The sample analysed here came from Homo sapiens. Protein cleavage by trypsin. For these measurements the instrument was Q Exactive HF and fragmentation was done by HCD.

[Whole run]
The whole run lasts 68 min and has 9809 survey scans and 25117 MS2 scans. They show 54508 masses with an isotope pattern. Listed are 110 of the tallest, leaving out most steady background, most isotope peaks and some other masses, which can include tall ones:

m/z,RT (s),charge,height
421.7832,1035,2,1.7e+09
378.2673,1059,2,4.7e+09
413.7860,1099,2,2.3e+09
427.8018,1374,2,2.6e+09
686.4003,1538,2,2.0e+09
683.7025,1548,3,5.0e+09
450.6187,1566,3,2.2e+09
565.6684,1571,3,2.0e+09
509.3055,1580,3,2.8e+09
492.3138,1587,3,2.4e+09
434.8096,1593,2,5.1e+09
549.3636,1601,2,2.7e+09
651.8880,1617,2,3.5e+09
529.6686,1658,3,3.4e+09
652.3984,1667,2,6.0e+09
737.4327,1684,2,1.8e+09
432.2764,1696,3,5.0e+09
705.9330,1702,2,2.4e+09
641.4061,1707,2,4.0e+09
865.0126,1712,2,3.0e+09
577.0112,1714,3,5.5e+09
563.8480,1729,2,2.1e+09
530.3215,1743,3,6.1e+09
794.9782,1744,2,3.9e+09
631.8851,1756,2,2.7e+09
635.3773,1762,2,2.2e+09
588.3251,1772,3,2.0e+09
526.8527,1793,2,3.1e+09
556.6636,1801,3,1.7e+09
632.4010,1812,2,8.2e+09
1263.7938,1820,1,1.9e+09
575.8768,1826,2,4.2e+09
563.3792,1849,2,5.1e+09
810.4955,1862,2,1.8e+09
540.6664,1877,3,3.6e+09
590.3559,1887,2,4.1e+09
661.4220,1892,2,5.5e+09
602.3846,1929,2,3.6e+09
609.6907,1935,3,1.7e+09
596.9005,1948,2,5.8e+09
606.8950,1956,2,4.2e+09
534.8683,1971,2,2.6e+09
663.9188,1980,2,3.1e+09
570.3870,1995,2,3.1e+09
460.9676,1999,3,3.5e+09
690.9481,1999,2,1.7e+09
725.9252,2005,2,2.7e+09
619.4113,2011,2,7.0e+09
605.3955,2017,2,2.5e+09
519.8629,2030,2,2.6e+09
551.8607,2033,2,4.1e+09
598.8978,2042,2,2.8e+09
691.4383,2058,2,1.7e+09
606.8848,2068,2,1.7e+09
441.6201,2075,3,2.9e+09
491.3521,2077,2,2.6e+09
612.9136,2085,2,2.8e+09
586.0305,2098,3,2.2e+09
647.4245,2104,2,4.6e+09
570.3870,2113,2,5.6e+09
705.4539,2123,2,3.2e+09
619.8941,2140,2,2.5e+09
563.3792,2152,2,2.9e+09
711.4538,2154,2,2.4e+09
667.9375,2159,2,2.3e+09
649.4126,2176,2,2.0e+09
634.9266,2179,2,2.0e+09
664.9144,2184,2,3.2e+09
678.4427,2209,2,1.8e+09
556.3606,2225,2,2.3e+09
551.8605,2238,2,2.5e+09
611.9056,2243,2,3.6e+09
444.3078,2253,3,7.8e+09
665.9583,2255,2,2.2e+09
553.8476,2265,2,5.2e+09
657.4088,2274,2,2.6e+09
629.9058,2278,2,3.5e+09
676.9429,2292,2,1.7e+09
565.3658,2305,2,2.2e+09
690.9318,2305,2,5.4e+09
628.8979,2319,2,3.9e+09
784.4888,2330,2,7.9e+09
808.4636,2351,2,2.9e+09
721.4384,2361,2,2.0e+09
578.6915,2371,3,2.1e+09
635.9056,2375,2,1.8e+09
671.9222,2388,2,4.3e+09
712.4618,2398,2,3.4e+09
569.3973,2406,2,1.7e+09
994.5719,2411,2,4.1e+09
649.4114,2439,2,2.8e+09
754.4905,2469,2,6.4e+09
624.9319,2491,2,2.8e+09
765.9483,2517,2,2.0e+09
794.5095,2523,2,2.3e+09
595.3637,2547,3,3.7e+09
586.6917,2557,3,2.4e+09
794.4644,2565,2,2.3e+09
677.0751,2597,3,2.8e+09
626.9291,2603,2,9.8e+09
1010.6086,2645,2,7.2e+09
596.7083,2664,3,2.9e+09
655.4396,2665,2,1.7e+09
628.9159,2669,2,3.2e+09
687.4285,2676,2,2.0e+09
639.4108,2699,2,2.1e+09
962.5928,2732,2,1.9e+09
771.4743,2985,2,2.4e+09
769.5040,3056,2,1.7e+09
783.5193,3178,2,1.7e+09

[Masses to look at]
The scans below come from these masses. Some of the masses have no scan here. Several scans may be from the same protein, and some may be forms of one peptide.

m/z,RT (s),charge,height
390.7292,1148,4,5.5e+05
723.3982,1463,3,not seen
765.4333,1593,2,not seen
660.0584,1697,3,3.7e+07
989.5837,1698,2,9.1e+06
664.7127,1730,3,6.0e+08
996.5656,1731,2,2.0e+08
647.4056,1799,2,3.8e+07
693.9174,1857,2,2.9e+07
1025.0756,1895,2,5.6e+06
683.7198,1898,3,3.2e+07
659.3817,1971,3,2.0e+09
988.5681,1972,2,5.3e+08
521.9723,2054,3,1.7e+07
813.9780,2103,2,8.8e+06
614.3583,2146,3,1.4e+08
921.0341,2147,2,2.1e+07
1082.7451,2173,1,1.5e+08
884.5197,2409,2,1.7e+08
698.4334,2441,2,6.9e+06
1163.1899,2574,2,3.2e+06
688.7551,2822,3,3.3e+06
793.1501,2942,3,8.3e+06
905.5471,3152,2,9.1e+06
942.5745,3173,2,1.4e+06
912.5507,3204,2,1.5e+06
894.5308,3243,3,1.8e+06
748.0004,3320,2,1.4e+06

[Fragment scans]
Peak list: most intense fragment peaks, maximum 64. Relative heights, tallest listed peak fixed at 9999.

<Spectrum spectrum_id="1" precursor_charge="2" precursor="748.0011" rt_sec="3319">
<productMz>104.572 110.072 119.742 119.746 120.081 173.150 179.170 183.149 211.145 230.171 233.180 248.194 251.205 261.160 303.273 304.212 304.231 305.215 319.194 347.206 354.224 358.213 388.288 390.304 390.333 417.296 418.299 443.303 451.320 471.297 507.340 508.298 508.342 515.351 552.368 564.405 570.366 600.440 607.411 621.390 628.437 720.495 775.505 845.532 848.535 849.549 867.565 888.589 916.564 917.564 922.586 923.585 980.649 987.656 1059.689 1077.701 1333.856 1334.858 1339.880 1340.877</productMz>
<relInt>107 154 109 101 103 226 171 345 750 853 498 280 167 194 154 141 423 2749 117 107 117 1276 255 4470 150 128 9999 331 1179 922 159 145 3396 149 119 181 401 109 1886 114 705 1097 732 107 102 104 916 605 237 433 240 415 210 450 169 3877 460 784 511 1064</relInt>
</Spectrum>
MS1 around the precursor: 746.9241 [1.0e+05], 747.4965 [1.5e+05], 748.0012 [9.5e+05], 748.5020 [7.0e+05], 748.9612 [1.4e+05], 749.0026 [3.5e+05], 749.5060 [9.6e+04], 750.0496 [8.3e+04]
Peak identities: 451.32 y_1 +K[+304.2071], 508.34 y_2 +G, 607.41 y_3 +V, 720.50 y_4 +L, 867.57 y_5 +F, 980.65 y_6 +L, 1077.70 y_7 +P, 418.30 b_1 +[+304.2071]-I, 515.35 b_2 +P, 628.44 b_3 +L, 775.51 b_4 +F, 888.59 b_5 +L, 987.66 b_6 +V, 390.30 a_1, 600.44 a_3, 183.15 internal-PL-CO, 211.15 internal-PL, 261.16 internal-LF, 358.21 internal-PLF, 471.30 internal-PLFL, 570.37 internal-PLFLV, 120.08 immonium F, 305.22 intact tag
First choice: [+304.2071]-IPLFLVGK[+304.2071] [99%]
Protein: E3 ubiquitin-protein ligase RNF213 (RNF213, Q63HN8)

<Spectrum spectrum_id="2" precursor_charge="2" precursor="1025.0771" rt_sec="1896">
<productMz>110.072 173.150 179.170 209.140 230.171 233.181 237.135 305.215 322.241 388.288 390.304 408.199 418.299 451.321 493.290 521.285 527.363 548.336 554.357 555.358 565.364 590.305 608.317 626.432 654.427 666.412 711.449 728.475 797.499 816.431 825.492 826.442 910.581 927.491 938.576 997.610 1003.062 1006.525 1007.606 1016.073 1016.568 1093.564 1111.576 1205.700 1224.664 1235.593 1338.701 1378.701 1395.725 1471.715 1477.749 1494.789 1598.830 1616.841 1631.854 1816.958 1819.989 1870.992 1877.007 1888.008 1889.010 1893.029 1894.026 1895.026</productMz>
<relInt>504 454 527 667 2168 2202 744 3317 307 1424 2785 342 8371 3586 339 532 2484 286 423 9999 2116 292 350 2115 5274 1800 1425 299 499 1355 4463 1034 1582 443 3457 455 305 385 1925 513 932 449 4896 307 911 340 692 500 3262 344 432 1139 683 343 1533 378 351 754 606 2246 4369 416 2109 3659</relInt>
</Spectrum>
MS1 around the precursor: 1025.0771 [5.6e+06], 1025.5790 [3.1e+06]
Peak identities: 451.32 y_1 +K[+304.2071], 565.36 y_2 +N, 666.41 y_3 +T, 826.44 y_4 +C[+57.0215], 927.49 y_5 +T, 1111.58 y_7 +SP, 1224.66 y_8 +I, 1338.70 y_9 +N, 1395.73 y_10 +G, 1494.79 y_11 +V, 1631.85 y_12 +H, 816.43 y_12 2+, 418.30 b_1 +[+304.2071]-L, 555.36 b_2 +H, 654.43 b_3 +V, 711.45 b_4 +G, 825.49 b_5 +N, 938.58 b_6 +I, 1598.83 b_12, 548.34 y_2-NH3, 1006.53 y_6-H2O, 1093.56 y_7-H2O, 1378.70 y_10-NH3, 1007.61 b_7-H2O, 1205.70 b_9-H2O, 390.30 a_1, 527.36 a_2, 626.43 a_3, 797.50 a_5, 910.58 a_6, 1016.07 precursor-H2O 2+, 1016.57 precursor-NH3 2+, 209.14 internal-HV-CO, 237.14 internal-HV, 408.20 internal-HVGN, 110.07 immonium H, 305.22 intact tag
First choice: [+304.2071]-LHVGNISPTC[+57.0215]TNK[+304.2071] [99%]
Protein: RNA-binding protein 4 (RBM4, Q9BWF3)

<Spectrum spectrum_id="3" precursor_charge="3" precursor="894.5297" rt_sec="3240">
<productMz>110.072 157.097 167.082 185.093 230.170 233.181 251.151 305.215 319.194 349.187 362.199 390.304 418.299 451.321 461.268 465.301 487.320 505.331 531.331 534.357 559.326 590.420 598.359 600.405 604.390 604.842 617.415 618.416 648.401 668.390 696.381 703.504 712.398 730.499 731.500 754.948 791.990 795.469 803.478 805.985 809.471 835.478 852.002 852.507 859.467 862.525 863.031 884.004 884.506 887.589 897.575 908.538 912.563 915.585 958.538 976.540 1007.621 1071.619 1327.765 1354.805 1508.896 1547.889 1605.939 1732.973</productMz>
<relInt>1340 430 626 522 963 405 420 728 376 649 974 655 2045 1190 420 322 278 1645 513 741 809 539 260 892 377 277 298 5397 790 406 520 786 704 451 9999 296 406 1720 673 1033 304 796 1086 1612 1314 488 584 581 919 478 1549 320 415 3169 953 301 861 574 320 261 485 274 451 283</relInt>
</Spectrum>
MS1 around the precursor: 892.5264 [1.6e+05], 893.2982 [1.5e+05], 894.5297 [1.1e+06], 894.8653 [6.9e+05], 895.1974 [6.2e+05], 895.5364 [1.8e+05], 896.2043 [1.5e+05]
Peak identities: 451.32 y_1 +K[+304.2071], 598.36 y_2 +M[+15.9949], 712.40 y_3 +N, 859.47 y_4 +F, 958.54 y_5 +V, 1071.62 y_6 +L, 604.84 y_7 2+ +H, 835.48 y_12 2+, 884.00 y_13 2+ +P, 418.30 b_1 +[+304.2071]-L, 505.33 b_2 +S, 618.42 b_3 +L, 731.50 b_4 +I, 915.59 b_6 +PS, 805.99 b_13 2+, 862.53 b_14 2+ +L, 534.36 y_2-CH4SO, 648.40 y_3-CH4SO, 795.47 y_4-CH4SO, 1007.62 y_6-CH4SO, 1508.90 y_11-CH4SO, 1605.94 y_12-CH4SO, 803.48 y_12-CH4SO 2+, 852.00 y_13-CH4SO 2+, 487.32 b_2-H2O, 600.41 b_3-H2O, 897.58 b_6-H2O, 390.30 a_1, 590.42 a_3, 703.50 a_4, 887.59 a_6, 157.10 internal-PS-CO, 167.08 internal-PS-H2O, 185.09 internal-PS, 251.15 internal-LH, 349.19 internal-PPPG, 559.33 internal-PPPGPL, 110.07 immonium H, 305.22 intact tag, 852.51 y_13-CH4SO 2+ 13C, 863.03 b_14 2+ 13C, 884.51 y_13 2+ 13C
First choice: [+304.2071]-LSLIPSPPPGPLHLVFNM[+15.9949]K[+304.2071] [99%]
Protein: DENN domain-containing protein 3 (DENND3, A2RUS2)

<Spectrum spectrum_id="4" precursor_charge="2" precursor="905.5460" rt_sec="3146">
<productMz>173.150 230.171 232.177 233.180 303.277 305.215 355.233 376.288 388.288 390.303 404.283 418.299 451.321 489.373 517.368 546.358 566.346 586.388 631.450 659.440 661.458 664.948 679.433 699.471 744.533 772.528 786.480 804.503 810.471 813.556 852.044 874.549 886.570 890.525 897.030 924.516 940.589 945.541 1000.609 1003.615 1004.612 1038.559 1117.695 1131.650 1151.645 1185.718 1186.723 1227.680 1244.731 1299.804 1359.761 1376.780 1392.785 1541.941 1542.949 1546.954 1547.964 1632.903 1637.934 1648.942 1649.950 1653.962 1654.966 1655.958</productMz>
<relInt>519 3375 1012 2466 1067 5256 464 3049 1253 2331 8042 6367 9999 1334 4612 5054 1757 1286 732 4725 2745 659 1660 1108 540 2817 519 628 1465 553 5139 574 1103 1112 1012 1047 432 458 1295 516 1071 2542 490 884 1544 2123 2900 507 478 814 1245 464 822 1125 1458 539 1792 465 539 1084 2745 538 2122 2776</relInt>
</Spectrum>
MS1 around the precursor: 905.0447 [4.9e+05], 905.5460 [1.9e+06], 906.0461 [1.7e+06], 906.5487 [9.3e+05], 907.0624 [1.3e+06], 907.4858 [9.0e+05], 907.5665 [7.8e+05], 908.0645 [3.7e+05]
Peak identities: 451.32 y_1 +K[+304.2071], 566.35 y_2 +D, 679.43 y_3 +L, 810.47 y_4 +M, 924.52 y_5 +N, 1038.56 y_6 +N, 1151.65 y_7 +I, 1392.79 y_9 +QL, 418.30 b_1 +[+304.2071]-I, 546.36 b_2 +Q, 659.44 b_3 +L, 772.53 b_4 +I, 886.57 b_5 +N, 1000.61 b_6 +N, 1131.65 b_7 +M, 1244.73 b_8 +L, 1359.76 b_9 +D, 390.30 a_1, 631.45 a_3, 744.53 a_4, 897.03 precursor-NH3 2+, 355.23 internal-QLI, 305.22 intact tag
First choice: [+304.2071]-IQLINNMLDK[+304.2071] [99%]
Protein: Phosphoglycerate kinase 1 (PGK1, P00558)

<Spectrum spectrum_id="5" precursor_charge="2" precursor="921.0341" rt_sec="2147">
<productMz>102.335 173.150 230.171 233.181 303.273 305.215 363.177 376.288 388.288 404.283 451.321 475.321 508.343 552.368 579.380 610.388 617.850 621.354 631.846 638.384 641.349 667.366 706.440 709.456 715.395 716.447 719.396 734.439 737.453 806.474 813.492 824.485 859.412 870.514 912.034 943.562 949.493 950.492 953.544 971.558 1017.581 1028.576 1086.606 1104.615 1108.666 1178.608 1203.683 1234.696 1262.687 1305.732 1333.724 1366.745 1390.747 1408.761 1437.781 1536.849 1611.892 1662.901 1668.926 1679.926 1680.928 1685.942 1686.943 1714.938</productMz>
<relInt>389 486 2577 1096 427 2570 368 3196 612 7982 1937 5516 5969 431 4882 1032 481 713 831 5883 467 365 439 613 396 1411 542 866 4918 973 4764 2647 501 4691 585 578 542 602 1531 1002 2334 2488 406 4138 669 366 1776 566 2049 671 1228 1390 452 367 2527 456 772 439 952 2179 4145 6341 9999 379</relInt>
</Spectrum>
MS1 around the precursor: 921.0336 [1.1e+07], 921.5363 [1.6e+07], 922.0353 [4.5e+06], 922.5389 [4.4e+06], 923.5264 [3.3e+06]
Peak identities: 451.32 y_1 +K[+304.2071], 508.34 y_2 +G, 579.38 y_3 +A, 813.49 y_5 +PH, 870.51 y_6 +G, 1017.58 y_7 +F, 1104.62 y_8 +S, 1203.68 y_9 +V, 1366.75 y_10 +Y, 1437.78 y_11 +A, 719.40 y_11 2+, 404.28 b_1 +[+304.2071]-V, 475.32 b_2 +A, 638.38 b_3 +Y, 737.45 b_4 +V, 824.49 b_5 +S, 971.56 b_6 +F, 1028.58 b_7 +G, 1262.69 b_9 +PH, 631.85 b_9 2+, 1333.72 b_10 +A, 667.37 b_10 2+, 1390.75 b_11 +G, 1086.61 y_8-H2O, 806.47 b_5-H2O, 953.54 b_6-H2O, 376.29 a_1, 610.39 a_3, 709.46 a_4, 943.56 a_6, 1234.70 a_9, 1305.73 a_10, 912.03 precursor-H2O 2+, 363.18 internal-GPHA, 305.22 intact tag
First choice: [+304.2071]-VAYVSFGPHAGK[+304.2071] [99%]
Protein: Large ribosomal subunit protein eL14 (RPL14, P50914)

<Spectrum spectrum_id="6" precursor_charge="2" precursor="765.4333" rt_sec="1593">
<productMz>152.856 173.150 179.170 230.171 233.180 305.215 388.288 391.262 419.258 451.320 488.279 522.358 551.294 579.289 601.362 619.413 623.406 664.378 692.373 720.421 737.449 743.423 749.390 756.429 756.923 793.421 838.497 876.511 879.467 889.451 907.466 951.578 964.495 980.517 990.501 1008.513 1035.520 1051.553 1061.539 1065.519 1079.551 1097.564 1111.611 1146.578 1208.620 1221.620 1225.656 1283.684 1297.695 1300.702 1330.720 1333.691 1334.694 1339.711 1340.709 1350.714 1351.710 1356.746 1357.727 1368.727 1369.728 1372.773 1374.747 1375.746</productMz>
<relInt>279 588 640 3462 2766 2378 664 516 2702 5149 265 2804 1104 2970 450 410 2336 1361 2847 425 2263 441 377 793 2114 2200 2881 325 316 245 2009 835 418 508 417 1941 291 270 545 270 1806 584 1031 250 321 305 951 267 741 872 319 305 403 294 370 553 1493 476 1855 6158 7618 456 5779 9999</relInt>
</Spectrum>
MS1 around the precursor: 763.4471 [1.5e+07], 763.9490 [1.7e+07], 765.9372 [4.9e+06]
Peak identities: 451.32 y_1 +K[+304.2071], 522.36 y_2 +A, 623.41 y_3 +T, 737.45 y_4 +N, 838.50 y_5 +T, 951.58 y_6 +L, 1111.61 y_7 +C[+57.0215], 419.26 b_1 +[+304.2071]-N, 579.29 b_2 +C[+57.0215], 692.37 b_3 +L, 793.42 b_4 +T, 907.47 b_5 +N, 1008.51 b_6 +T, 1079.55 b_7 +A, 720.42 y_4-NH3, 889.45 b_5-H2O, 990.50 b_6-H2O, 1061.54 b_7-H2O, 391.26 a_1, 551.29 a_2, 664.38 a_3, 879.47 a_5, 980.52 a_6, 1051.55 a_7, 756.43 precursor-H2O 2+, 756.92 precursor-NH3 2+, 305.22 intact tag
First choice: [+304.2071]-NC[+57.0215]LTNTAK[+304.2071] [99%]
Protein: E3 ubiquitin-protein ligase RNF213 (RNF213, Q63HN8)

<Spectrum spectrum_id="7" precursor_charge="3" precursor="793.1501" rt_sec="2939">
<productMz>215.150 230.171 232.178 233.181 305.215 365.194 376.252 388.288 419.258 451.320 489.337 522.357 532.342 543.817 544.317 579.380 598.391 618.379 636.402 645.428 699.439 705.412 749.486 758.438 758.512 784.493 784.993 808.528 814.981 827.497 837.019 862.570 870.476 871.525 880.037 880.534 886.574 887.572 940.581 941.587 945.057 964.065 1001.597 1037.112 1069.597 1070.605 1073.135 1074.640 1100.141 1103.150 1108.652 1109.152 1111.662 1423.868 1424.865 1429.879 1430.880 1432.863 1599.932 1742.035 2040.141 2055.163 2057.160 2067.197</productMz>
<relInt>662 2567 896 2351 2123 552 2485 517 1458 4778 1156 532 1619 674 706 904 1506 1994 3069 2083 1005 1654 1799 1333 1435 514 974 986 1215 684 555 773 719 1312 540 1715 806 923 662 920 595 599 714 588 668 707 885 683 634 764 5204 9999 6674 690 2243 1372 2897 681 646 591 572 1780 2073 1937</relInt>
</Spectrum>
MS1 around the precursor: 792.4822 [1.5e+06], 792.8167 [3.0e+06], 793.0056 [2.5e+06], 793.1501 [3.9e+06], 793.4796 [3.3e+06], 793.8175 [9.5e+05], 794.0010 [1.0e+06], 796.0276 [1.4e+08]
Peak identities: 451.32 y_1 +K[+304.2071], 522.36 y_2 +A, 579.38 y_3 +G, 636.40 y_4 +G, 749.49 y_5 +L, 862.57 y_6 +I, 837.02 y_13 2+, 880.53 y_14 2+ +S, 945.06 y_15 2+ +E, 1001.60 y_16 2+ +L, 376.25 b_1 +[+304.2071]-A, 489.34 b_2 +L, 618.38 b_3 +E, 705.41 b_4 +S, 544.32 b_7 2+ +PER, 758.44 b_11 2+, 814.98 b_12 2+ +I, 1742.04 b_13 +L, 871.53 b_13 2+, 964.07 b_16 2+ +GGA, 1429.88 y_11-NH3, 1069.60 b_7-H2O, 1070.61 b_7-NH3, 305.22 intact tag
First choice: [+304.2071]-ALESPERPFLAILGGAK[+304.2071] [90%]
Protein: Phosphoglycerate kinase 1 (PGK1, P00558)

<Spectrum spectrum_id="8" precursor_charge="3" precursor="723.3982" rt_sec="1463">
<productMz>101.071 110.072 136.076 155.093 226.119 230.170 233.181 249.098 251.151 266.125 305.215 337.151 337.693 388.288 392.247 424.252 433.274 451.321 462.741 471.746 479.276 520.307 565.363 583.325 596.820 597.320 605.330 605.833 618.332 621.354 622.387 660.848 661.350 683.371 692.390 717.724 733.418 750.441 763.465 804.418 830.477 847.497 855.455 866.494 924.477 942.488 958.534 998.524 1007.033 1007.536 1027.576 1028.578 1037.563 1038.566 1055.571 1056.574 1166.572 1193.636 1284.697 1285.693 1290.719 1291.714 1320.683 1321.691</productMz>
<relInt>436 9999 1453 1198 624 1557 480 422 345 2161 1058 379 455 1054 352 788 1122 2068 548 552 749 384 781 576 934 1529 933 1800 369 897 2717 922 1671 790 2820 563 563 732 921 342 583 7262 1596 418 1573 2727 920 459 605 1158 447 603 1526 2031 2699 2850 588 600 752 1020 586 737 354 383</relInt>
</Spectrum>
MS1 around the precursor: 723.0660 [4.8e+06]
Peak identities: 451.32 y_1 +K[+304.2071], 565.36 y_2 +N, 622.39 y_3 +G, 750.44 y_4 +Q, 847.50 y_5 +P, 424.25 y_5 2+, 433.27 b_1 +[+304.2071]-Q, 520.31 b_2 +S, 621.35 b_3 +T, 692.39 b_4 +A, 855.46 b_5 +Y, 942.49 b_6 +S, 1055.57 b_7 +L, 596.82 b_8 2+ +H, 1320.68 b_9 +Q, 660.85 b_9 2+, 733.42 y_4-NH3, 830.48 y_5-NH3, 958.53 y_6-NH3, 924.48 b_6-H2O, 1037.56 b_7-H2O, 1027.58 a_7, 226.12 internal-QP, 251.15 internal-LH, 266.13 internal-HQ, 101.07 immonium Q, 110.07 immonium H, 136.08 immonium Y, 305.22 intact tag, 597.32 b_8 2+ 13C, 661.35 b_9 2+ 13C, 1028.58 a_7 13C, 1038.57 b_7-H2O 13C, 1056.57 b_7 13C, 1321.69 b_9 13C
First choice: [+304.2071]-QSTAYSLHQPQGNK[+304.2071] picked at isotope +1 [99%]
Protein: Arf-GAP with SH3 domain, ANK repeat and PH domain-containing protein 2 (ASAP2, O43150)

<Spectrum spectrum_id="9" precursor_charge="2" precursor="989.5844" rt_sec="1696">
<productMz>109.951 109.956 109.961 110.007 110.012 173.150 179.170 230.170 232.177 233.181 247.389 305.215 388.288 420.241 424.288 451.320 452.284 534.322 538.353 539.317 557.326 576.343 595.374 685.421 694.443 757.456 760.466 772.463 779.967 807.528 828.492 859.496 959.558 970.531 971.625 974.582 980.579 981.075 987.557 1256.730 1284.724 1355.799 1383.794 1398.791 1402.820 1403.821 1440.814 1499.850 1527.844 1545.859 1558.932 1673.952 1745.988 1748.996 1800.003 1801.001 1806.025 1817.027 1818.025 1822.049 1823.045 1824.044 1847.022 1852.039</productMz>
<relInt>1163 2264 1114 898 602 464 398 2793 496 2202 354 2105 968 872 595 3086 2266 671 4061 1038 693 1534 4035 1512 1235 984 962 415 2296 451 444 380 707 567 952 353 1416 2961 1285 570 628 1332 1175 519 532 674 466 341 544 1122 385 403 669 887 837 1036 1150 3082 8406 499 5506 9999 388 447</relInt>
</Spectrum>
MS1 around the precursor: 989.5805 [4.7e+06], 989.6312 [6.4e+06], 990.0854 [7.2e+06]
Peak identities: 451.32 y_1 +K[+304.2071], 538.35 y_2 +S, 595.37 y_3 +G, 694.44 y_4 +V, 807.53 y_5 +L, 1402.82 y_11, 1558.93 y_12 +R, 779.97 y_12 2+, 420.24 b_1 +[+304.2071]-D, 576.34 b_2 +R, 772.46 b_4 +PV, 859.50 b_5 +S, 987.56 b_6 +Q, 1284.72 b_9 +PSL, 1383.79 b_10 +V, 1440.81 b_11 +G, 1527.84 b_12 +S, 974.58 y_7-NH3, 970.53 b_6-NH3, 959.56 a_6, 1256.73 a_9, 1355.80 a_10, 1499.85 a_12, 980.58 precursor-H2O 2+, 981.08 precursor-NH3 2+, 305.22 intact tag, 1403.82 y_11 13C
First choice: [+304.2071]-DRPVSQPSLVGSK[+304.2071] [99%]
Protein: Serine/threonine-protein kinase WNK1 (WNK1, Q9H4A3)

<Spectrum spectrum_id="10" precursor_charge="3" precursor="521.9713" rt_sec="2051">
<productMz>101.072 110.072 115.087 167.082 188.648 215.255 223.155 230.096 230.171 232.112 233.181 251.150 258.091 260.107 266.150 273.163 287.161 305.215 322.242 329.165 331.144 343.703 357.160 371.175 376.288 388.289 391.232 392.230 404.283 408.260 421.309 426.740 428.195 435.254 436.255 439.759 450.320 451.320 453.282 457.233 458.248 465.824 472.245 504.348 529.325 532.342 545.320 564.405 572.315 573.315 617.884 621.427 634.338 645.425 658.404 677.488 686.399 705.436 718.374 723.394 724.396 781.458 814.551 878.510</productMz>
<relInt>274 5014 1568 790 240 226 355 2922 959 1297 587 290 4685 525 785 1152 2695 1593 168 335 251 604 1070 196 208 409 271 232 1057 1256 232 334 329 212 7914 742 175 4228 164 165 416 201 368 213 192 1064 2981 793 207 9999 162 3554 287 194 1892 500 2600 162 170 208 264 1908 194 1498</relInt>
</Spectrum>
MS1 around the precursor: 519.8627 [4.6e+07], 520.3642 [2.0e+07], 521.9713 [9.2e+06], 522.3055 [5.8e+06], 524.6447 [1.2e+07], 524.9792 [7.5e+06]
Peak identities: 451.32 y_1 +K[+304.2071], 621.43 y_3 +VA, 781.46 y_4 +C[+57.0215], 391.23 y_4 2+, 878.51 y_5 +P, 439.76 y_5 2+, 436.26 b_1 +[+304.2071]-M, 573.32 b_2 +H, 287.16 b_2 2+, 686.40 b_3 +L, 343.70 b_3 2+, 392.23 b_4 2+ +P, 472.25 b_5 2+ +C[+57.0215], 504.35 y_2-H2O, 408.26 a_1, 545.32 a_2, 658.40 a_3, 223.16 internal-HL-CO, 230.10 internal-PC[+57.0215]-CO, 232.11 internal-C[+57.0215]V-CO, 251.15 internal-HL, 258.09 internal-PC[+57.0215], 260.11 internal-C[+57.0215]V, 331.14 internal-C[+57.0215]VA, 357.16 internal-PC[+57.0215]V, 371.18 internal-LPC[+57.0215], 428.20 internal-PC[+57.0215]VA, 110.07 immonium H, 305.22 intact tag
First choice: [+304.2071]-MHLPC[+57.0215]VAK[+304.2071] [99%]
Protein: Non-structural maintenance of chromosomes element 1 homolog (NSMCE1, Q8WV22)

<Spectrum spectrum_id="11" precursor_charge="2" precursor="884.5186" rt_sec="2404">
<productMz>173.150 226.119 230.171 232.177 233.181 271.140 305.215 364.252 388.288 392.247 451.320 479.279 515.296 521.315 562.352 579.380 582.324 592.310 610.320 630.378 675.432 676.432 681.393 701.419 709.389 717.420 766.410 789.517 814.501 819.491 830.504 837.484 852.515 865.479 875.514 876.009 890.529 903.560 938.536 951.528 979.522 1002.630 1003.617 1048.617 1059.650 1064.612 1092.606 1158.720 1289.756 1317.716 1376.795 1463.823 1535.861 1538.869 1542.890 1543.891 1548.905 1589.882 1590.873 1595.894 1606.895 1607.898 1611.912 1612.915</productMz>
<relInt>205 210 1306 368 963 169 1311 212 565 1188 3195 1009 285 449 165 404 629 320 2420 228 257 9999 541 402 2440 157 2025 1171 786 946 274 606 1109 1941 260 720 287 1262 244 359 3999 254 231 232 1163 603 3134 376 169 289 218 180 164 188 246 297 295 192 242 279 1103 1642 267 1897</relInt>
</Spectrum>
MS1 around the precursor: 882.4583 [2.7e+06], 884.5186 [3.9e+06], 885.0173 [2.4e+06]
Peak identities: 451.32 y_1 +K[+304.2071], 579.38 y_2 +Q, 676.43 y_3 +P, 789.52 y_4 +L, 903.56 y_5 +N, 1002.63 y_6 +V, 1059.65 y_7 +G, 1158.72 y_8 +V, 1289.76 y_9 +M, 1376.80 y_10 +S, 392.25 b_1 +[+304.2071]-S, 479.28 b_2 +S, 610.32 b_3 +M, 709.39 b_4 +V, 766.41 b_5 +G, 865.48 b_6 +V, 979.52 b_7 +N, 1092.61 b_8 +L, 1317.72 b_10 +PQ, 562.35 y_2-NH3, 592.31 b_3-H2O, 364.25 a_1, 582.32 a_3, 681.39 a_4, 837.48 a_6, 951.53 a_7, 1064.61 a_8, 875.51 precursor-H2O 2+, 876.01 precursor-NH3 2+, 226.12 internal-PQ, 271.14 internal-GVN, 305.22 intact tag
First choice: [+304.2071]-SSMVGVNLPQK[+304.2071] [99%]
Protein: Phosphoglycerate kinase 1 (PGK1, P00558)

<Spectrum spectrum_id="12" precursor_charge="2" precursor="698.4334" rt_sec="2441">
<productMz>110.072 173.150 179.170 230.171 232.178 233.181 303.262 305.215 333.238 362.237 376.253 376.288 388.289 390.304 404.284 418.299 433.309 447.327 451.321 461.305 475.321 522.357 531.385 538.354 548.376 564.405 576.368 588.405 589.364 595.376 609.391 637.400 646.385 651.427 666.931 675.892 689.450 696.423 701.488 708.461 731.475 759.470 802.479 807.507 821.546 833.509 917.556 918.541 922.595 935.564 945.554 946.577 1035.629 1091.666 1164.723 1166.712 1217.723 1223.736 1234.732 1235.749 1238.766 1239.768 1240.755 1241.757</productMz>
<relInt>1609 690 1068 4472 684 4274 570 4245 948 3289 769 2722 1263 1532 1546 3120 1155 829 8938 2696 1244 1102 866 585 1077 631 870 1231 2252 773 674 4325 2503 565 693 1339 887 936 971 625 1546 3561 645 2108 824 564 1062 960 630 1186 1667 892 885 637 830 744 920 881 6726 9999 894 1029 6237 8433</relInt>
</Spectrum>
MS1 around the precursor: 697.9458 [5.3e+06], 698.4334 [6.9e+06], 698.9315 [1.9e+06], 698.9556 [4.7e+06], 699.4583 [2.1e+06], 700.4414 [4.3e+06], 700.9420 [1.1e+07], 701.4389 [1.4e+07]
Peak identities: 451.32 y_1 +K[+304.2071], 637.40 y_2 +W, 807.51 y_4 +GL, 935.56 y_5 +Q, 362.24 b_1 +[+304.2071]-G, 461.31 b_2 +V, 589.36 b_3 +Q, 646.39 b_4 +G, 759.47 b_5 +L, 945.55 b_6 +W, 918.54 y_5-NH3, 433.31 a_2, 731.48 a_5, 917.56 a_6, 305.22 intact tag
First choice: [+304.2071]-GVQGLWK[+304.2071] [99%]
Protein: DNA excision repair protein ERCC-5 (ERCC5, P28715)

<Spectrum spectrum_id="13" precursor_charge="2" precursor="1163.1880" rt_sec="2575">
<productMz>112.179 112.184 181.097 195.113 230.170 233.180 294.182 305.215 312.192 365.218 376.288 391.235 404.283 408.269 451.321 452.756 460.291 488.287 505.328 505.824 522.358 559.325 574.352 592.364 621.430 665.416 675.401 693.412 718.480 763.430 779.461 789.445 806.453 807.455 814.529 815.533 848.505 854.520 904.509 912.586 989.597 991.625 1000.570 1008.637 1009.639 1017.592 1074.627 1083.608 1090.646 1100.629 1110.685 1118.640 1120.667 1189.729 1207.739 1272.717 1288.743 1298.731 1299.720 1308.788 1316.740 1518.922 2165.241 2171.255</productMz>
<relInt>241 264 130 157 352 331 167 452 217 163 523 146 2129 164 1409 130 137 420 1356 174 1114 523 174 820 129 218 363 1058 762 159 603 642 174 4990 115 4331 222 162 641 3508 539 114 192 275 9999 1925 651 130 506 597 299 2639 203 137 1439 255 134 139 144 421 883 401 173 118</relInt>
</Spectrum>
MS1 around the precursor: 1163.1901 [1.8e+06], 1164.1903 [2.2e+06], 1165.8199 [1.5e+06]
Peak identities: 451.32 y_1 +K[+304.2071], 522.36 y_2 +A, 621.43 y_3 +V, 718.48 y_4 +P, 815.53 y_5 +P, 912.59 y_6 +P, 1009.64 y_7 +P, 1110.69 y_8 +T, 1207.74 y_9 +P, 1308.79 y_10 +T, 1518.92 y_12 +PL, 404.28 b_1 +[+304.2071]-V, 505.33 b_2 +T, 592.36 b_3 +S, 693.41 b_4 +T, 807.46 b_5 +N, 904.51 b_6 +P, 1017.59 b_7 +L, 1118.64 b_8 +T, 1316.74 b_10 +PT, 1189.73 y_9-H2O, 574.35 b_3-H2O, 675.40 b_4-H2O, 789.45 b_5-H2O, 1000.57 b_7-NH3, 1100.63 b_8-H2O, 1298.73 b_10-H2O, 1299.72 b_10-NH3, 376.29 a_1, 665.42 a_4, 779.46 a_5, 989.60 a_7, 1090.65 a_8, 1288.74 a_10, 195.11 internal-PP, 294.18 internal-PPV, 312.19 internal-PLT, 365.22 internal-PPVA, 391.24 internal-PPPV, 488.29 internal-PPPPV, 559.33 internal-PPPPVA, 305.22 intact tag
First choice: [+304.2071]-VTSTNPLTPTPPPPVAK[+304.2071] [99%]
Protein: Arf-GAP with SH3 domain, ANK repeat and PH domain-containing protein 2 (ASAP2, O43150)

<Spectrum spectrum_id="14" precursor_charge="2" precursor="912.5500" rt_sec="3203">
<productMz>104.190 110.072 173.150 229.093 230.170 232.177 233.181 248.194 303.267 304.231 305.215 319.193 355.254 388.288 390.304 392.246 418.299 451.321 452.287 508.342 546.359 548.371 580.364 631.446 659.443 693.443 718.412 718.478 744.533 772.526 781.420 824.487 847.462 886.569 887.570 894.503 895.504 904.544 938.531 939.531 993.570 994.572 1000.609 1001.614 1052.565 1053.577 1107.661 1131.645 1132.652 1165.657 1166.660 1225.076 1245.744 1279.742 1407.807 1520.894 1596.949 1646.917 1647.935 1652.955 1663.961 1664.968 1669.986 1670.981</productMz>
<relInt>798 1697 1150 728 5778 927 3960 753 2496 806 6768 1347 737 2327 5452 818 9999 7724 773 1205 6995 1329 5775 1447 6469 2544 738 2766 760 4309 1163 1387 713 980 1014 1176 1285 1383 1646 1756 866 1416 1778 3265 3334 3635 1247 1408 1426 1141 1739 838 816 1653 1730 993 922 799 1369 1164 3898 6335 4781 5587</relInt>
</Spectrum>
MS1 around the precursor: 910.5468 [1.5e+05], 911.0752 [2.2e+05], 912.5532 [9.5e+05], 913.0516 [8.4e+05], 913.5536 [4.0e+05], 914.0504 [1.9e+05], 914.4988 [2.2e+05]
Peak identities: none
First choice: none found

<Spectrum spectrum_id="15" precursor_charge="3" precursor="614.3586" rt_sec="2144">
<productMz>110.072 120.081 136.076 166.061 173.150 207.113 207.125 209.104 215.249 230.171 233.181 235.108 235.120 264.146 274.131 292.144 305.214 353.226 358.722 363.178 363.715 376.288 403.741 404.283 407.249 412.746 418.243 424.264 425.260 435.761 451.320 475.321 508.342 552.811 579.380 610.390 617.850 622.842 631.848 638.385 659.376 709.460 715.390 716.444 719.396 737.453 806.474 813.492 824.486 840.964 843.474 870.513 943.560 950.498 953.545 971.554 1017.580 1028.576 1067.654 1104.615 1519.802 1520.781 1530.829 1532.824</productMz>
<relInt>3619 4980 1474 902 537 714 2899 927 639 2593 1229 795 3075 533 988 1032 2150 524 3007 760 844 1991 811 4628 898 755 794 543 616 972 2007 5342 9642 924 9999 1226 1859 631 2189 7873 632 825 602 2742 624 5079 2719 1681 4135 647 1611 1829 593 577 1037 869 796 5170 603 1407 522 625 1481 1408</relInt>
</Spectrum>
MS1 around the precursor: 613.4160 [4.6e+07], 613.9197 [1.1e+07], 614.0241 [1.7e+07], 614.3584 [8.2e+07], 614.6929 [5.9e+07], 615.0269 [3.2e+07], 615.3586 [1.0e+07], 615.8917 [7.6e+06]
The same neutral mass as scan 5, at another charge and at about the same time. The peaks in common include scan 5's y_1, y_2, y_3, y_5, y_6, y_7, y_8 and y_11 2+.
Peak identities: 451.32 y_1 +K[+304.2071], 508.34 y_2 +G, 579.38 y_3 +A, 716.44 y_4 +H, 358.72 y_4 2+, 813.49 y_5 +P, 407.25 y_5 2+, 870.51 y_6 +G, 435.76 y_6 2+, 1017.58 y_7 +F, 1104.62 y_8 +S, 552.81 y_8 2+, 719.40 y_11 2+ +AYV, 404.28 b_1 +[+304.2071]-V, 475.32 b_2 +A, 638.39 b_3 +Y, 737.45 b_4 +V, 824.49 b_5 +S, 971.55 b_6 +F, 1028.58 b_7 +G, 631.85 b_9 2+ +PH, 806.47 b_5-H2O, 953.55 b_6-H2O, 622.84 b_9-H2O 2+, 376.29 a_1, 610.39 a_3, 709.46 a_4, 943.56 a_6, 207.11 internal-AY-CO, 207.13 internal-PH-CO, 209.10 internal-HA, 235.11 internal-AY, 235.12 internal-PH, 363.18 internal-GPHA, 110.07 immonium H, 120.08 immonium F, 136.08 immonium Y, 305.21 intact tag
First choice: [+304.2071]-VAYVSFGPHAGK[+304.2071] [99%]
Protein: Large ribosomal subunit protein eL14 (RPL14, P50914)

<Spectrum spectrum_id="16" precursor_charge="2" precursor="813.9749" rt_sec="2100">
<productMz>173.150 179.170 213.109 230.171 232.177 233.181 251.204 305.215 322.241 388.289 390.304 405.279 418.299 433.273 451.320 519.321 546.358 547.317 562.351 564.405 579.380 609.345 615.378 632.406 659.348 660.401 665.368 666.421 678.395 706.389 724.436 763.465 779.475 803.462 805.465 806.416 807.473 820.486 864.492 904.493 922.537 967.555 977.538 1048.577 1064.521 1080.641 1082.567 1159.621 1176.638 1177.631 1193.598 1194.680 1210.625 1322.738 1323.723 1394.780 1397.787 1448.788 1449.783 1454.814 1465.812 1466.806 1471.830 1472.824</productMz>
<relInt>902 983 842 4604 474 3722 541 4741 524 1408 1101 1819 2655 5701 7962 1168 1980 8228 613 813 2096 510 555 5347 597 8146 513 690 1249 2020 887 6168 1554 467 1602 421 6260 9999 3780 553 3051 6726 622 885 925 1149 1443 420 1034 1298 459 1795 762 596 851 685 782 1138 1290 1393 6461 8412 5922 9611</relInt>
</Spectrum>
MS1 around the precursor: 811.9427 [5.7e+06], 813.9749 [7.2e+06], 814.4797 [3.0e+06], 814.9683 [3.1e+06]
Peak identities: 451.32 y_1 +K[+304.2071], 579.38 y_2 +Q, 763.47 y_4 +PS, 820.49 y_5 +G, 967.56 y_6 +F, 1080.64 y_7 +I, 1194.68 y_8 +N, 433.27 b_1 +[+304.2071]-Q, 547.32 b_2 +N, 660.40 b_3 +I, 807.47 b_4 +F, 864.49 b_5 +G, 1048.58 b_7 +PS, 1176.64 b_8 +Q, 562.35 y_2-NH3, 803.46 y_5-NH3, 405.28 a_1, 519.32 a_2, 632.41 a_3, 779.48 a_4, 805.47 precursor-NH3 2+, 305.22 intact tag
First choice: [+304.2071]-QNIFGPSQK[+304.2071] [99%]
Protein: E3 ubiquitin-protein ligase RNF213 (RNF213, Q63HN8)

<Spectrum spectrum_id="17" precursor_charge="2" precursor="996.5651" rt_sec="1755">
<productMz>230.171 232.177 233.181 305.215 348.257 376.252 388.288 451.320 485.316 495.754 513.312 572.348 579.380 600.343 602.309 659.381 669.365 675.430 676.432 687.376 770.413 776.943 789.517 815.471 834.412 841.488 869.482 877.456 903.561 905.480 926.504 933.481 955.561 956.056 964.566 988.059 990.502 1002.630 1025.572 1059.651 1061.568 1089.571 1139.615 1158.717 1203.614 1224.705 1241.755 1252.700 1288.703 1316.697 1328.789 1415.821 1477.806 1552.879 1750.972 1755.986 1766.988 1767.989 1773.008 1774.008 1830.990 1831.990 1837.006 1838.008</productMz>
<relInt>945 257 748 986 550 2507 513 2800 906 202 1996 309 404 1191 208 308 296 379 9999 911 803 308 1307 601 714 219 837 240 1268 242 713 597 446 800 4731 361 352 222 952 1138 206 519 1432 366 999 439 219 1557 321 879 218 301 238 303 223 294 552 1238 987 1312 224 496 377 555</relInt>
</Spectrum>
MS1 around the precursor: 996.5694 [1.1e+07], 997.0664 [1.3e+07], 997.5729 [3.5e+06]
Against scan 11, the neutral mass is about 224.09 Da heavier. The peaks in common include scan 11's y_1, y_2, y_3, y_4, y_5, y_6, y_7 and y_8. Moved by the same mass: scan 11's b_3 to 834.41 (b_5 here), b_4 to 933.48 (b_6 here), b_5 to 990.50 (b_7 here), b_6 to 1089.57 (b_8 here), b_7 to 1203.61 (b_9 here).
Peak identities: 451.32 y_1 +K[+304.2071], 579.38 y_2 +Q, 676.43 y_3 +P, 789.52 y_4 +L, 903.56 y_5 +N, 1002.63 y_6 +V, 1059.65 y_7 +G, 1158.72 y_8 +V, 376.25 b_1 +[+304.2071]-A, 513.31 b_2 +H, 600.34 b_3 +S, 687.38 b_4 +S, 834.41 b_5 +M[+15.9949], 933.48 b_6 +V, 990.50 b_7 +G, 495.75 b_7 2+, 1089.57 b_8 +V, 1203.61 b_9 +N, 602.31 b_9 2+, 1316.70 b_10 +L, 1241.76 y_9-CH4SO, 1328.79 y_10-CH4SO, 1415.82 y_11-CH4SO, 1552.88 y_12-CH4SO, 669.37 b_4-H2O, 770.41 b_5-CH4SO, 869.48 b_6-CH4SO, 926.50 b_7-CH4SO, 1025.57 b_8-CH4SO, 1139.62 b_9-CH4SO, 1252.70 b_10-CH4SO, 1477.81 b_12-CH4SO, 348.26 a_1, 485.32 a_2, 572.35 a_3, 659.38 a_4, 905.48 a_6, 1061.57 a_8, 1288.70 a_10, 964.57 precursor-CH4SO 2+, 988.06 precursor-NH3 2+, 305.22 intact tag
First choice: [+304.2071]-AHSSM[+15.9949]VGVNLPQK[+304.2071] [99%]
Protein: Phosphoglycerate kinase 1 (PGK1, P00558)

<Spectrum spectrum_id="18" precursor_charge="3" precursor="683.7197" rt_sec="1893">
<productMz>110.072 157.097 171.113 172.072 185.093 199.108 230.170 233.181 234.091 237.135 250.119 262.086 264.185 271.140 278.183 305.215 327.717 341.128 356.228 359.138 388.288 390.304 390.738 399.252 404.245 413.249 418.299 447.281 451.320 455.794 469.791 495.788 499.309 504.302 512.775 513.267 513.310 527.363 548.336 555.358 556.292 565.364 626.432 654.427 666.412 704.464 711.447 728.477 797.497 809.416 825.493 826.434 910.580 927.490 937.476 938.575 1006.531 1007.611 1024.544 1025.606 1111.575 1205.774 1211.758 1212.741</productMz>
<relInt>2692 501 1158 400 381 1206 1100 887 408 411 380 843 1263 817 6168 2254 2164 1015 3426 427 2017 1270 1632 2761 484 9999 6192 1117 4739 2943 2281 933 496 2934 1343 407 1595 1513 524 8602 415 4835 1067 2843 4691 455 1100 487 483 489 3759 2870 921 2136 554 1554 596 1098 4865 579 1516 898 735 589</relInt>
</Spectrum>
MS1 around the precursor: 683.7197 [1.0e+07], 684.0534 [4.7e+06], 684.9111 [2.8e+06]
Same neutral mass as scan 2, in a different charge state and at about the same time. Shared peaks include scan 2's b_4, b_5, b_6, y_1, y_2, y_3, y_5 and y_7.
Peak identities: 451.32 y_1 +K[+304.2071], 565.36 y_2 +N, 666.41 y_3 +T, 927.49 y_5 +TC[+57.0215], 1024.54 y_6 +P, 512.78 y_6 2+, 1111.58 y_7 +S, 556.29 y_7 2+, 418.30 b_1 +[+304.2071]-L, 555.36 b_2 +H, 278.18 b_2 2+, 654.43 b_3 +V, 327.72 b_3 2+, 711.45 b_4 +G, 356.23 b_4 2+, 825.49 b_5 +N, 413.25 b_5 2+, 938.58 b_6 +I, 469.79 b_6 2+, 1025.61 b_7 +S, 513.31 b_7 2+, 548.34 y_2-NH3, 809.42 y_4-NH3, 1006.53 y_6-H2O, 404.25 b_5-H2O 2+, 504.30 b_7-H2O 2+, 390.30 a_1, 527.36 a_2, 626.43 a_3, 797.50 a_5, 910.58 a_6, 157.10 internal-VG, 171.11 internal-PT-CO, 172.07 internal-GN, 185.09 internal-SP, 199.11 internal-PT, 234.09 internal-TC[+57.0215]-CO, 237.14 internal-HV, 262.09 internal-TC[+57.0215], 271.14 internal-VGN, 341.13 internal-PTC[+57.0215]-H2O, 359.14 internal-PTC[+57.0215], 110.07 immonium H, 305.22 intact tag
First choice: [+304.2071]-LHVGNISPTC[+57.0215]TNK[+304.2071] [99%]
Protein: RNA-binding protein 4 (RBM4, Q9BWF3)

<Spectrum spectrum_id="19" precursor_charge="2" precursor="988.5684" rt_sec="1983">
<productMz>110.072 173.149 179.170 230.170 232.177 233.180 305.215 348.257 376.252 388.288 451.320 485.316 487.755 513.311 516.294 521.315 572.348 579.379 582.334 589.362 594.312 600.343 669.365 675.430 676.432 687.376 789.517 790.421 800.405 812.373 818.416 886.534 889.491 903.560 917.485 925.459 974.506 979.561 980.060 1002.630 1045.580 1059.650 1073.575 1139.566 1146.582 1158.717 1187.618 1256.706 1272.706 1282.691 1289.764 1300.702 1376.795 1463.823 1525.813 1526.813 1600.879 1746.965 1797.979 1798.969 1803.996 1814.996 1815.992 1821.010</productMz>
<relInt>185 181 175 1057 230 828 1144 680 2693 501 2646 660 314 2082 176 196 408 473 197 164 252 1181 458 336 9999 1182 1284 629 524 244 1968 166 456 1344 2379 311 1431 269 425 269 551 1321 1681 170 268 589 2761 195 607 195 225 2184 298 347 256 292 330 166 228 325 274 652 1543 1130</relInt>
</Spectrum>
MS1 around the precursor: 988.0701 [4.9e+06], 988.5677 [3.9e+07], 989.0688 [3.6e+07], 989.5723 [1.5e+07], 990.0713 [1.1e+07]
Relative to scan 17, this peptide measures about 15.99 Da lighter. Shared peaks include that scan's y_1, y_2, y_3, y_4, y_5, y_6, y_7 and y_8. Moved by the same mass, divided by the ion's charge: that scan's b_5 to 818.42, b_6 to 917.49, b_7 to 974.51, b_7 2+ to 487.76, b_8 to 1073.58.
Peak identities: 451.32 y_1 +K[+304.2071], 579.38 y_2 +Q, 676.43 y_3 +P, 789.52 y_4 +L, 903.56 y_5 +N, 1002.63 y_6 +V, 1059.65 y_7 +G, 1158.72 y_8 +V, 1289.76 y_9 +M, 1376.80 y_10 +S, 1463.82 y_11 +S, 1600.88 y_12 +H, 376.25 b_1 +[+304.2071]-A, 513.31 b_2 +H, 600.34 b_3 +S, 687.38 b_4 +S, 818.42 b_5 +M, 917.49 b_6 +V, 974.51 b_7 +G, 487.76 b_7 2+, 1073.58 b_8 +V, 1187.62 b_9 +N, 594.31 b_9 2+, 1300.70 b_10 +L, 1525.81 b_12 +PQ, 886.53 y_5-NH3, 582.33 b_3-H2O, 669.37 b_4-H2O, 800.41 b_5-H2O, 1282.69 b_10-H2O, 348.26 a_1, 485.32 a_2, 572.35 a_3, 790.42 a_5, 889.49 a_6, 1045.58 a_8, 1272.71 a_10, 979.56 precursor-H2O 2+, 980.06 precursor-NH3 2+, 110.07 immonium H, 305.22 intact tag, 1526.81 b_12 13C
First choice: [+304.2071]-AHSSMVGVNLPQK[+304.2071] [99%]
Protein: Phosphoglycerate kinase 1 (PGK1, P00558)

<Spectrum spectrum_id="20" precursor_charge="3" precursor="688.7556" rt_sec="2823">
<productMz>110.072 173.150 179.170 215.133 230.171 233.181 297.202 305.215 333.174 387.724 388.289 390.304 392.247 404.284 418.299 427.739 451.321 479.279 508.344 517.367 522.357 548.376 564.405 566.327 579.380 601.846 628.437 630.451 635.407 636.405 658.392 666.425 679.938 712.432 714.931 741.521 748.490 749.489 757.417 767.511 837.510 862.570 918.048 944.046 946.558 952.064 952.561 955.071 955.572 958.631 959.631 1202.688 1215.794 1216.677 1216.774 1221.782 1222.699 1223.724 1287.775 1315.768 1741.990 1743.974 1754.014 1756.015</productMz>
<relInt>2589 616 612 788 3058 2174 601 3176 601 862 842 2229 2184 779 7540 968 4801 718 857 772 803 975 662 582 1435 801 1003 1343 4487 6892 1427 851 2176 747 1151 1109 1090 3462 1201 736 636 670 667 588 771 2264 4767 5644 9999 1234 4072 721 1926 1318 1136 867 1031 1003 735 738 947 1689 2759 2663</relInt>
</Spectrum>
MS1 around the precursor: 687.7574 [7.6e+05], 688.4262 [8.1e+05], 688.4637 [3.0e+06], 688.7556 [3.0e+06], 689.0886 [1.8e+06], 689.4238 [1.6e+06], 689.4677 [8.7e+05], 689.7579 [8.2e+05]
Against scan 7, the neutral mass is about 313.18 Da lighter. Shared peaks include that scan's y_1, y_2, y_3, y_4, y_5 and y_6. Moved by the same mass, divided by the ion's charge: that scan's b_7 2+ to 387.72 (b_4 2+ here), b_11 2+ to 601.85 (b_8 2+ here), b_12 2+ to 658.39 (b_9 2+ here), b_13 2+ to 714.93 (b_10 2+ here).
Peak identities: 451.32 y_1 +K[+304.2071], 522.36 y_2 +A, 579.38 y_3 +G, 636.41 y_4 +G, 749.49 y_5 +L, 862.57 y_6 +I, 392.25 b_1 +[+304.2071]-S, 387.72 b_4 2+ +PER, 566.33 b_7 2+ +PFL, 1202.69 b_8 +A, 601.85 b_8 2+, 1315.77 b_9 +I, 658.39 b_9 2+, 714.93 b_10 2+ +L, 757.42 b_4-NH3, 427.74 b_5-NH3 2+, 1287.78 a_9, 305.22 intact tag
First choice: [+304.2071]-SPERPFLAILGGAK[+304.2071] [99%]
Protein: Phosphoglycerate kinase 1 (PGK1, P00558)

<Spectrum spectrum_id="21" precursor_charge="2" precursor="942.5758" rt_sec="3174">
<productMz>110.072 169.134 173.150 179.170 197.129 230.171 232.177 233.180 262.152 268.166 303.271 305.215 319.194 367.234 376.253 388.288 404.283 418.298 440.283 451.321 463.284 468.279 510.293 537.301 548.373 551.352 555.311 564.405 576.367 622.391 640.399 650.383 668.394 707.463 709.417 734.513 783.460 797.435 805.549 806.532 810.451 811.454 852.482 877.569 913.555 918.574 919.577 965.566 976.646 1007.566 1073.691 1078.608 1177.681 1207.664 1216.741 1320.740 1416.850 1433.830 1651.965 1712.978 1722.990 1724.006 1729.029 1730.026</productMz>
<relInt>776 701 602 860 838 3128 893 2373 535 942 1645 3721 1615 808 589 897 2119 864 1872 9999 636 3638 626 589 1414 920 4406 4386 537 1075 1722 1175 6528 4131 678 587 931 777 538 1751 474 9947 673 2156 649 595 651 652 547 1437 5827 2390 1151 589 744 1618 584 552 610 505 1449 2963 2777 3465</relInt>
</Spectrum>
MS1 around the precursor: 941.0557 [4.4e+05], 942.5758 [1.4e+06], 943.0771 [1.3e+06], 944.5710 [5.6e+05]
Peak identities: 451.32 y_1 +K[+304.2071], 564.41 y_2 +L, 707.46 y_3 +E[+14.0157], 806.53 y_4 +V, 877.57 y_5 +A, 976.65 y_6 +V, 1073.69 y_7 +P, 1216.74 y_8 +E[+14.0157], 468.28 b_1 +[+304.2071]-Y, 555.31 b_2 +S, 668.39 b_3 +L, 811.45 b_4 +E[+14.0157], 1007.57 b_6 +PV, 1078.61 b_7 +A, 1177.68 b_8 +V, 1320.74 b_9 +E[+14.0157], 1433.83 b_10 +L, 537.30 b_2-H2O, 650.38 b_3-H2O, 440.28 a_1, 640.40 a_3, 783.46 a_4, 169.13 internal-PV-CO, 197.13 internal-PV, 268.17 internal-PVA, 367.23 internal-PVAV, 510.29 internal-PVAVE[+14.0157], 305.22 intact tag
First choice: [+304.2071]-YSLE[+14.0157]PVAVE[+14.0157]LK[+304.2071] [90%]
Protein: Phosphoglycerate kinase 1 (PGK1, P00558)

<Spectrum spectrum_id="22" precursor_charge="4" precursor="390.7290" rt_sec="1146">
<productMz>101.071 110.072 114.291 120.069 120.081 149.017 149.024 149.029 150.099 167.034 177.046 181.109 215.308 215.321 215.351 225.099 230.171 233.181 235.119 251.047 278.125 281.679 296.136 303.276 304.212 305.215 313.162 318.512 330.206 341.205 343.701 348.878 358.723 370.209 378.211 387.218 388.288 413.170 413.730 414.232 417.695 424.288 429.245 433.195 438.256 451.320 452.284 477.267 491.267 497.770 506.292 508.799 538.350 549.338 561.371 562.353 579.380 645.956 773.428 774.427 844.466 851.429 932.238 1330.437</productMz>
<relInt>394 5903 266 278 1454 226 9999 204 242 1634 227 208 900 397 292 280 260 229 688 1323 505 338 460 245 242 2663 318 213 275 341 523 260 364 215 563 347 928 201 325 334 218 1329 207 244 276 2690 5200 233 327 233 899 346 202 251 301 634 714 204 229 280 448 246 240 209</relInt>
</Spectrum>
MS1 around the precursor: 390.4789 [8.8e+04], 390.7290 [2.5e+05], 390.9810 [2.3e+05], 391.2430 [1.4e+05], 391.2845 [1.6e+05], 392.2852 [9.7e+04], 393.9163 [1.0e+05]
Peak identities: 451.32 y_1 +K[+304.2071], 579.38 y_2 +Q, 358.72 y_3 2+ +H, 506.29 y_6 2+ +HSA, 370.21 y_7 3+ +P, 452.28 b_1 +[+304.2071]-F, 549.34 b_2 +P, 343.70 b_3 2+ +H, 773.43 b_4 +S, 387.22 b_4 2+, 844.47 b_5 +A, 491.27 b_6 2+ +H, 561.37 y_2-H2O, 562.35 y_2-NH3, 281.68 y_2-NH3 2+, 429.25 y_5-NH3 2+, 497.77 y_6-NH3 2+, 378.21 b_4-H2O 2+, 413.73 b_5-H2O 2+, 424.29 a_1, 225.10 internal-HS, 235.12 internal-PH, 278.13 internal-HSA-H2O, 296.14 internal-HSA, 433.20 internal-HSAH, 101.07 immonium Q, 110.07 immonium H, 120.08 immonium F, 305.22 intact tag, 414.23 b_5-H2O 2+ 13C
First choice: [+304.2071]-FPHSAHQK[+304.2071] [99%]
Protein: Large ribosomal subunit protein eL14 (RPL14, P50914)

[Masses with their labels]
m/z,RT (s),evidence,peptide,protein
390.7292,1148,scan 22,[+304.2071]-FPHSAHQK[+304.2071],RPL14
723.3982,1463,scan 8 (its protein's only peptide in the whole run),[+304.2071]-QSTAYSLHQPQGNK[+304.2071] picked at isotope +1,ASAP2 (rests on one peptide)
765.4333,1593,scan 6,[+304.2071]-NC[+57.0215]LTNTAK[+304.2071],RNF213
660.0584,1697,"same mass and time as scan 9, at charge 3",[+304.2071]-DRPVSQPSLVGSK[+304.2071],WNK1
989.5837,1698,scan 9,[+304.2071]-DRPVSQPSLVGSK[+304.2071],WNK1
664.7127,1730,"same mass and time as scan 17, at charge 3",[+304.2071]-AHSSM[+15.9949]VGVNLPQK[+304.2071],PGK1
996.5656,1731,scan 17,[+304.2071]-AHSSM[+15.9949]VGVNLPQK[+304.2071],PGK1
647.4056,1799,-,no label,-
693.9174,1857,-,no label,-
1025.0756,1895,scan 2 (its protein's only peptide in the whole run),[+304.2071]-LHVGNISPTC[+57.0215]TNK[+304.2071],RBM4 (rests on one peptide)
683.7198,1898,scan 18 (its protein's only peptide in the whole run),[+304.2071]-LHVGNISPTC[+57.0215]TNK[+304.2071],RBM4 (rests on one peptide)
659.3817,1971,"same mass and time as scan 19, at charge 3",[+304.2071]-AHSSMVGVNLPQK[+304.2071],PGK1
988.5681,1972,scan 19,[+304.2071]-AHSSMVGVNLPQK[+304.2071],PGK1
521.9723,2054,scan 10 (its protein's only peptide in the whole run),[+304.2071]-MHLPC[+57.0215]VAK[+304.2071],NSMCE1 (rests on one peptide)
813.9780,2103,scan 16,[+304.2071]-QNIFGPSQK[+304.2071],RNF213
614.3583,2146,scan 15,[+304.2071]-VAYVSFGPHAGK[+304.2071],RPL14
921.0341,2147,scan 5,[+304.2071]-VAYVSFGPHAGK[+304.2071],RPL14
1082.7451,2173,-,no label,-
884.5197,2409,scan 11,[+304.2071]-SSMVGVNLPQK[+304.2071],PGK1
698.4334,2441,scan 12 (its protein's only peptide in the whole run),[+304.2071]-GVQGLWK[+304.2071],ERCC5 (rests on one peptide)
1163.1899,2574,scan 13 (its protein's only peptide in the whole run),[+304.2071]-VTSTNPLTPTPPPPVAK[+304.2071],ASAP2 (rests on one peptide)
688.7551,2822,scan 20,[+304.2071]-SPERPFLAILGGAK[+304.2071],PGK1
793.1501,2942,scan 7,[+304.2071]-ALESPERPFLAILGGAK[+304.2071],PGK1
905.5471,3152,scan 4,[+304.2071]-IQLINNMLDK[+304.2071],PGK1
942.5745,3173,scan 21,[+304.2071]-YSLE[+14.0157]PVAVE[+14.0157]LK[+304.2071],PGK1
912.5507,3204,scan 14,no label,-
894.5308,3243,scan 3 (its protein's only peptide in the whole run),[+304.2071]-LSLIPSPPPGPLHLVFNM[+15.9949]K[+304.2071],DENND3 (rests on one peptide)
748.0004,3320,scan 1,[+304.2071]-IPLFLVGK[+304.2071],RNF213

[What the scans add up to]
- Scans 1, 6 and 16: 3 peptides of E3 ubiquitin-protein ligase RNF213 (RNF213, Q63HN8). These scans cover residues 2763-2770, 3020-3028 and 3364-3371 of its 5207 residues.
- Scans 4, 7, 11, 17, 19, 20 and 21: 6 peptides of Phosphoglycerate kinase 1 (PGK1, P00558). These scans cover residues 76-86, 172-184, 200-216 and 221-230 of its 417 residues.
- Scans 5, 15 and 22: 2 peptides of Large ribosomal subunit protein eL14 (RPL14, P50914). These scans cover residues 12-23 and 64-71 of its 215 residues.
- Scans 8 and 13: 2 peptides of Arf-GAP with SH3 domain, ANK repeat and PH domain-containing protein 2 (ASAP2, O43150). These scans cover residues 289-302 and 836-852 of its 1006 residues.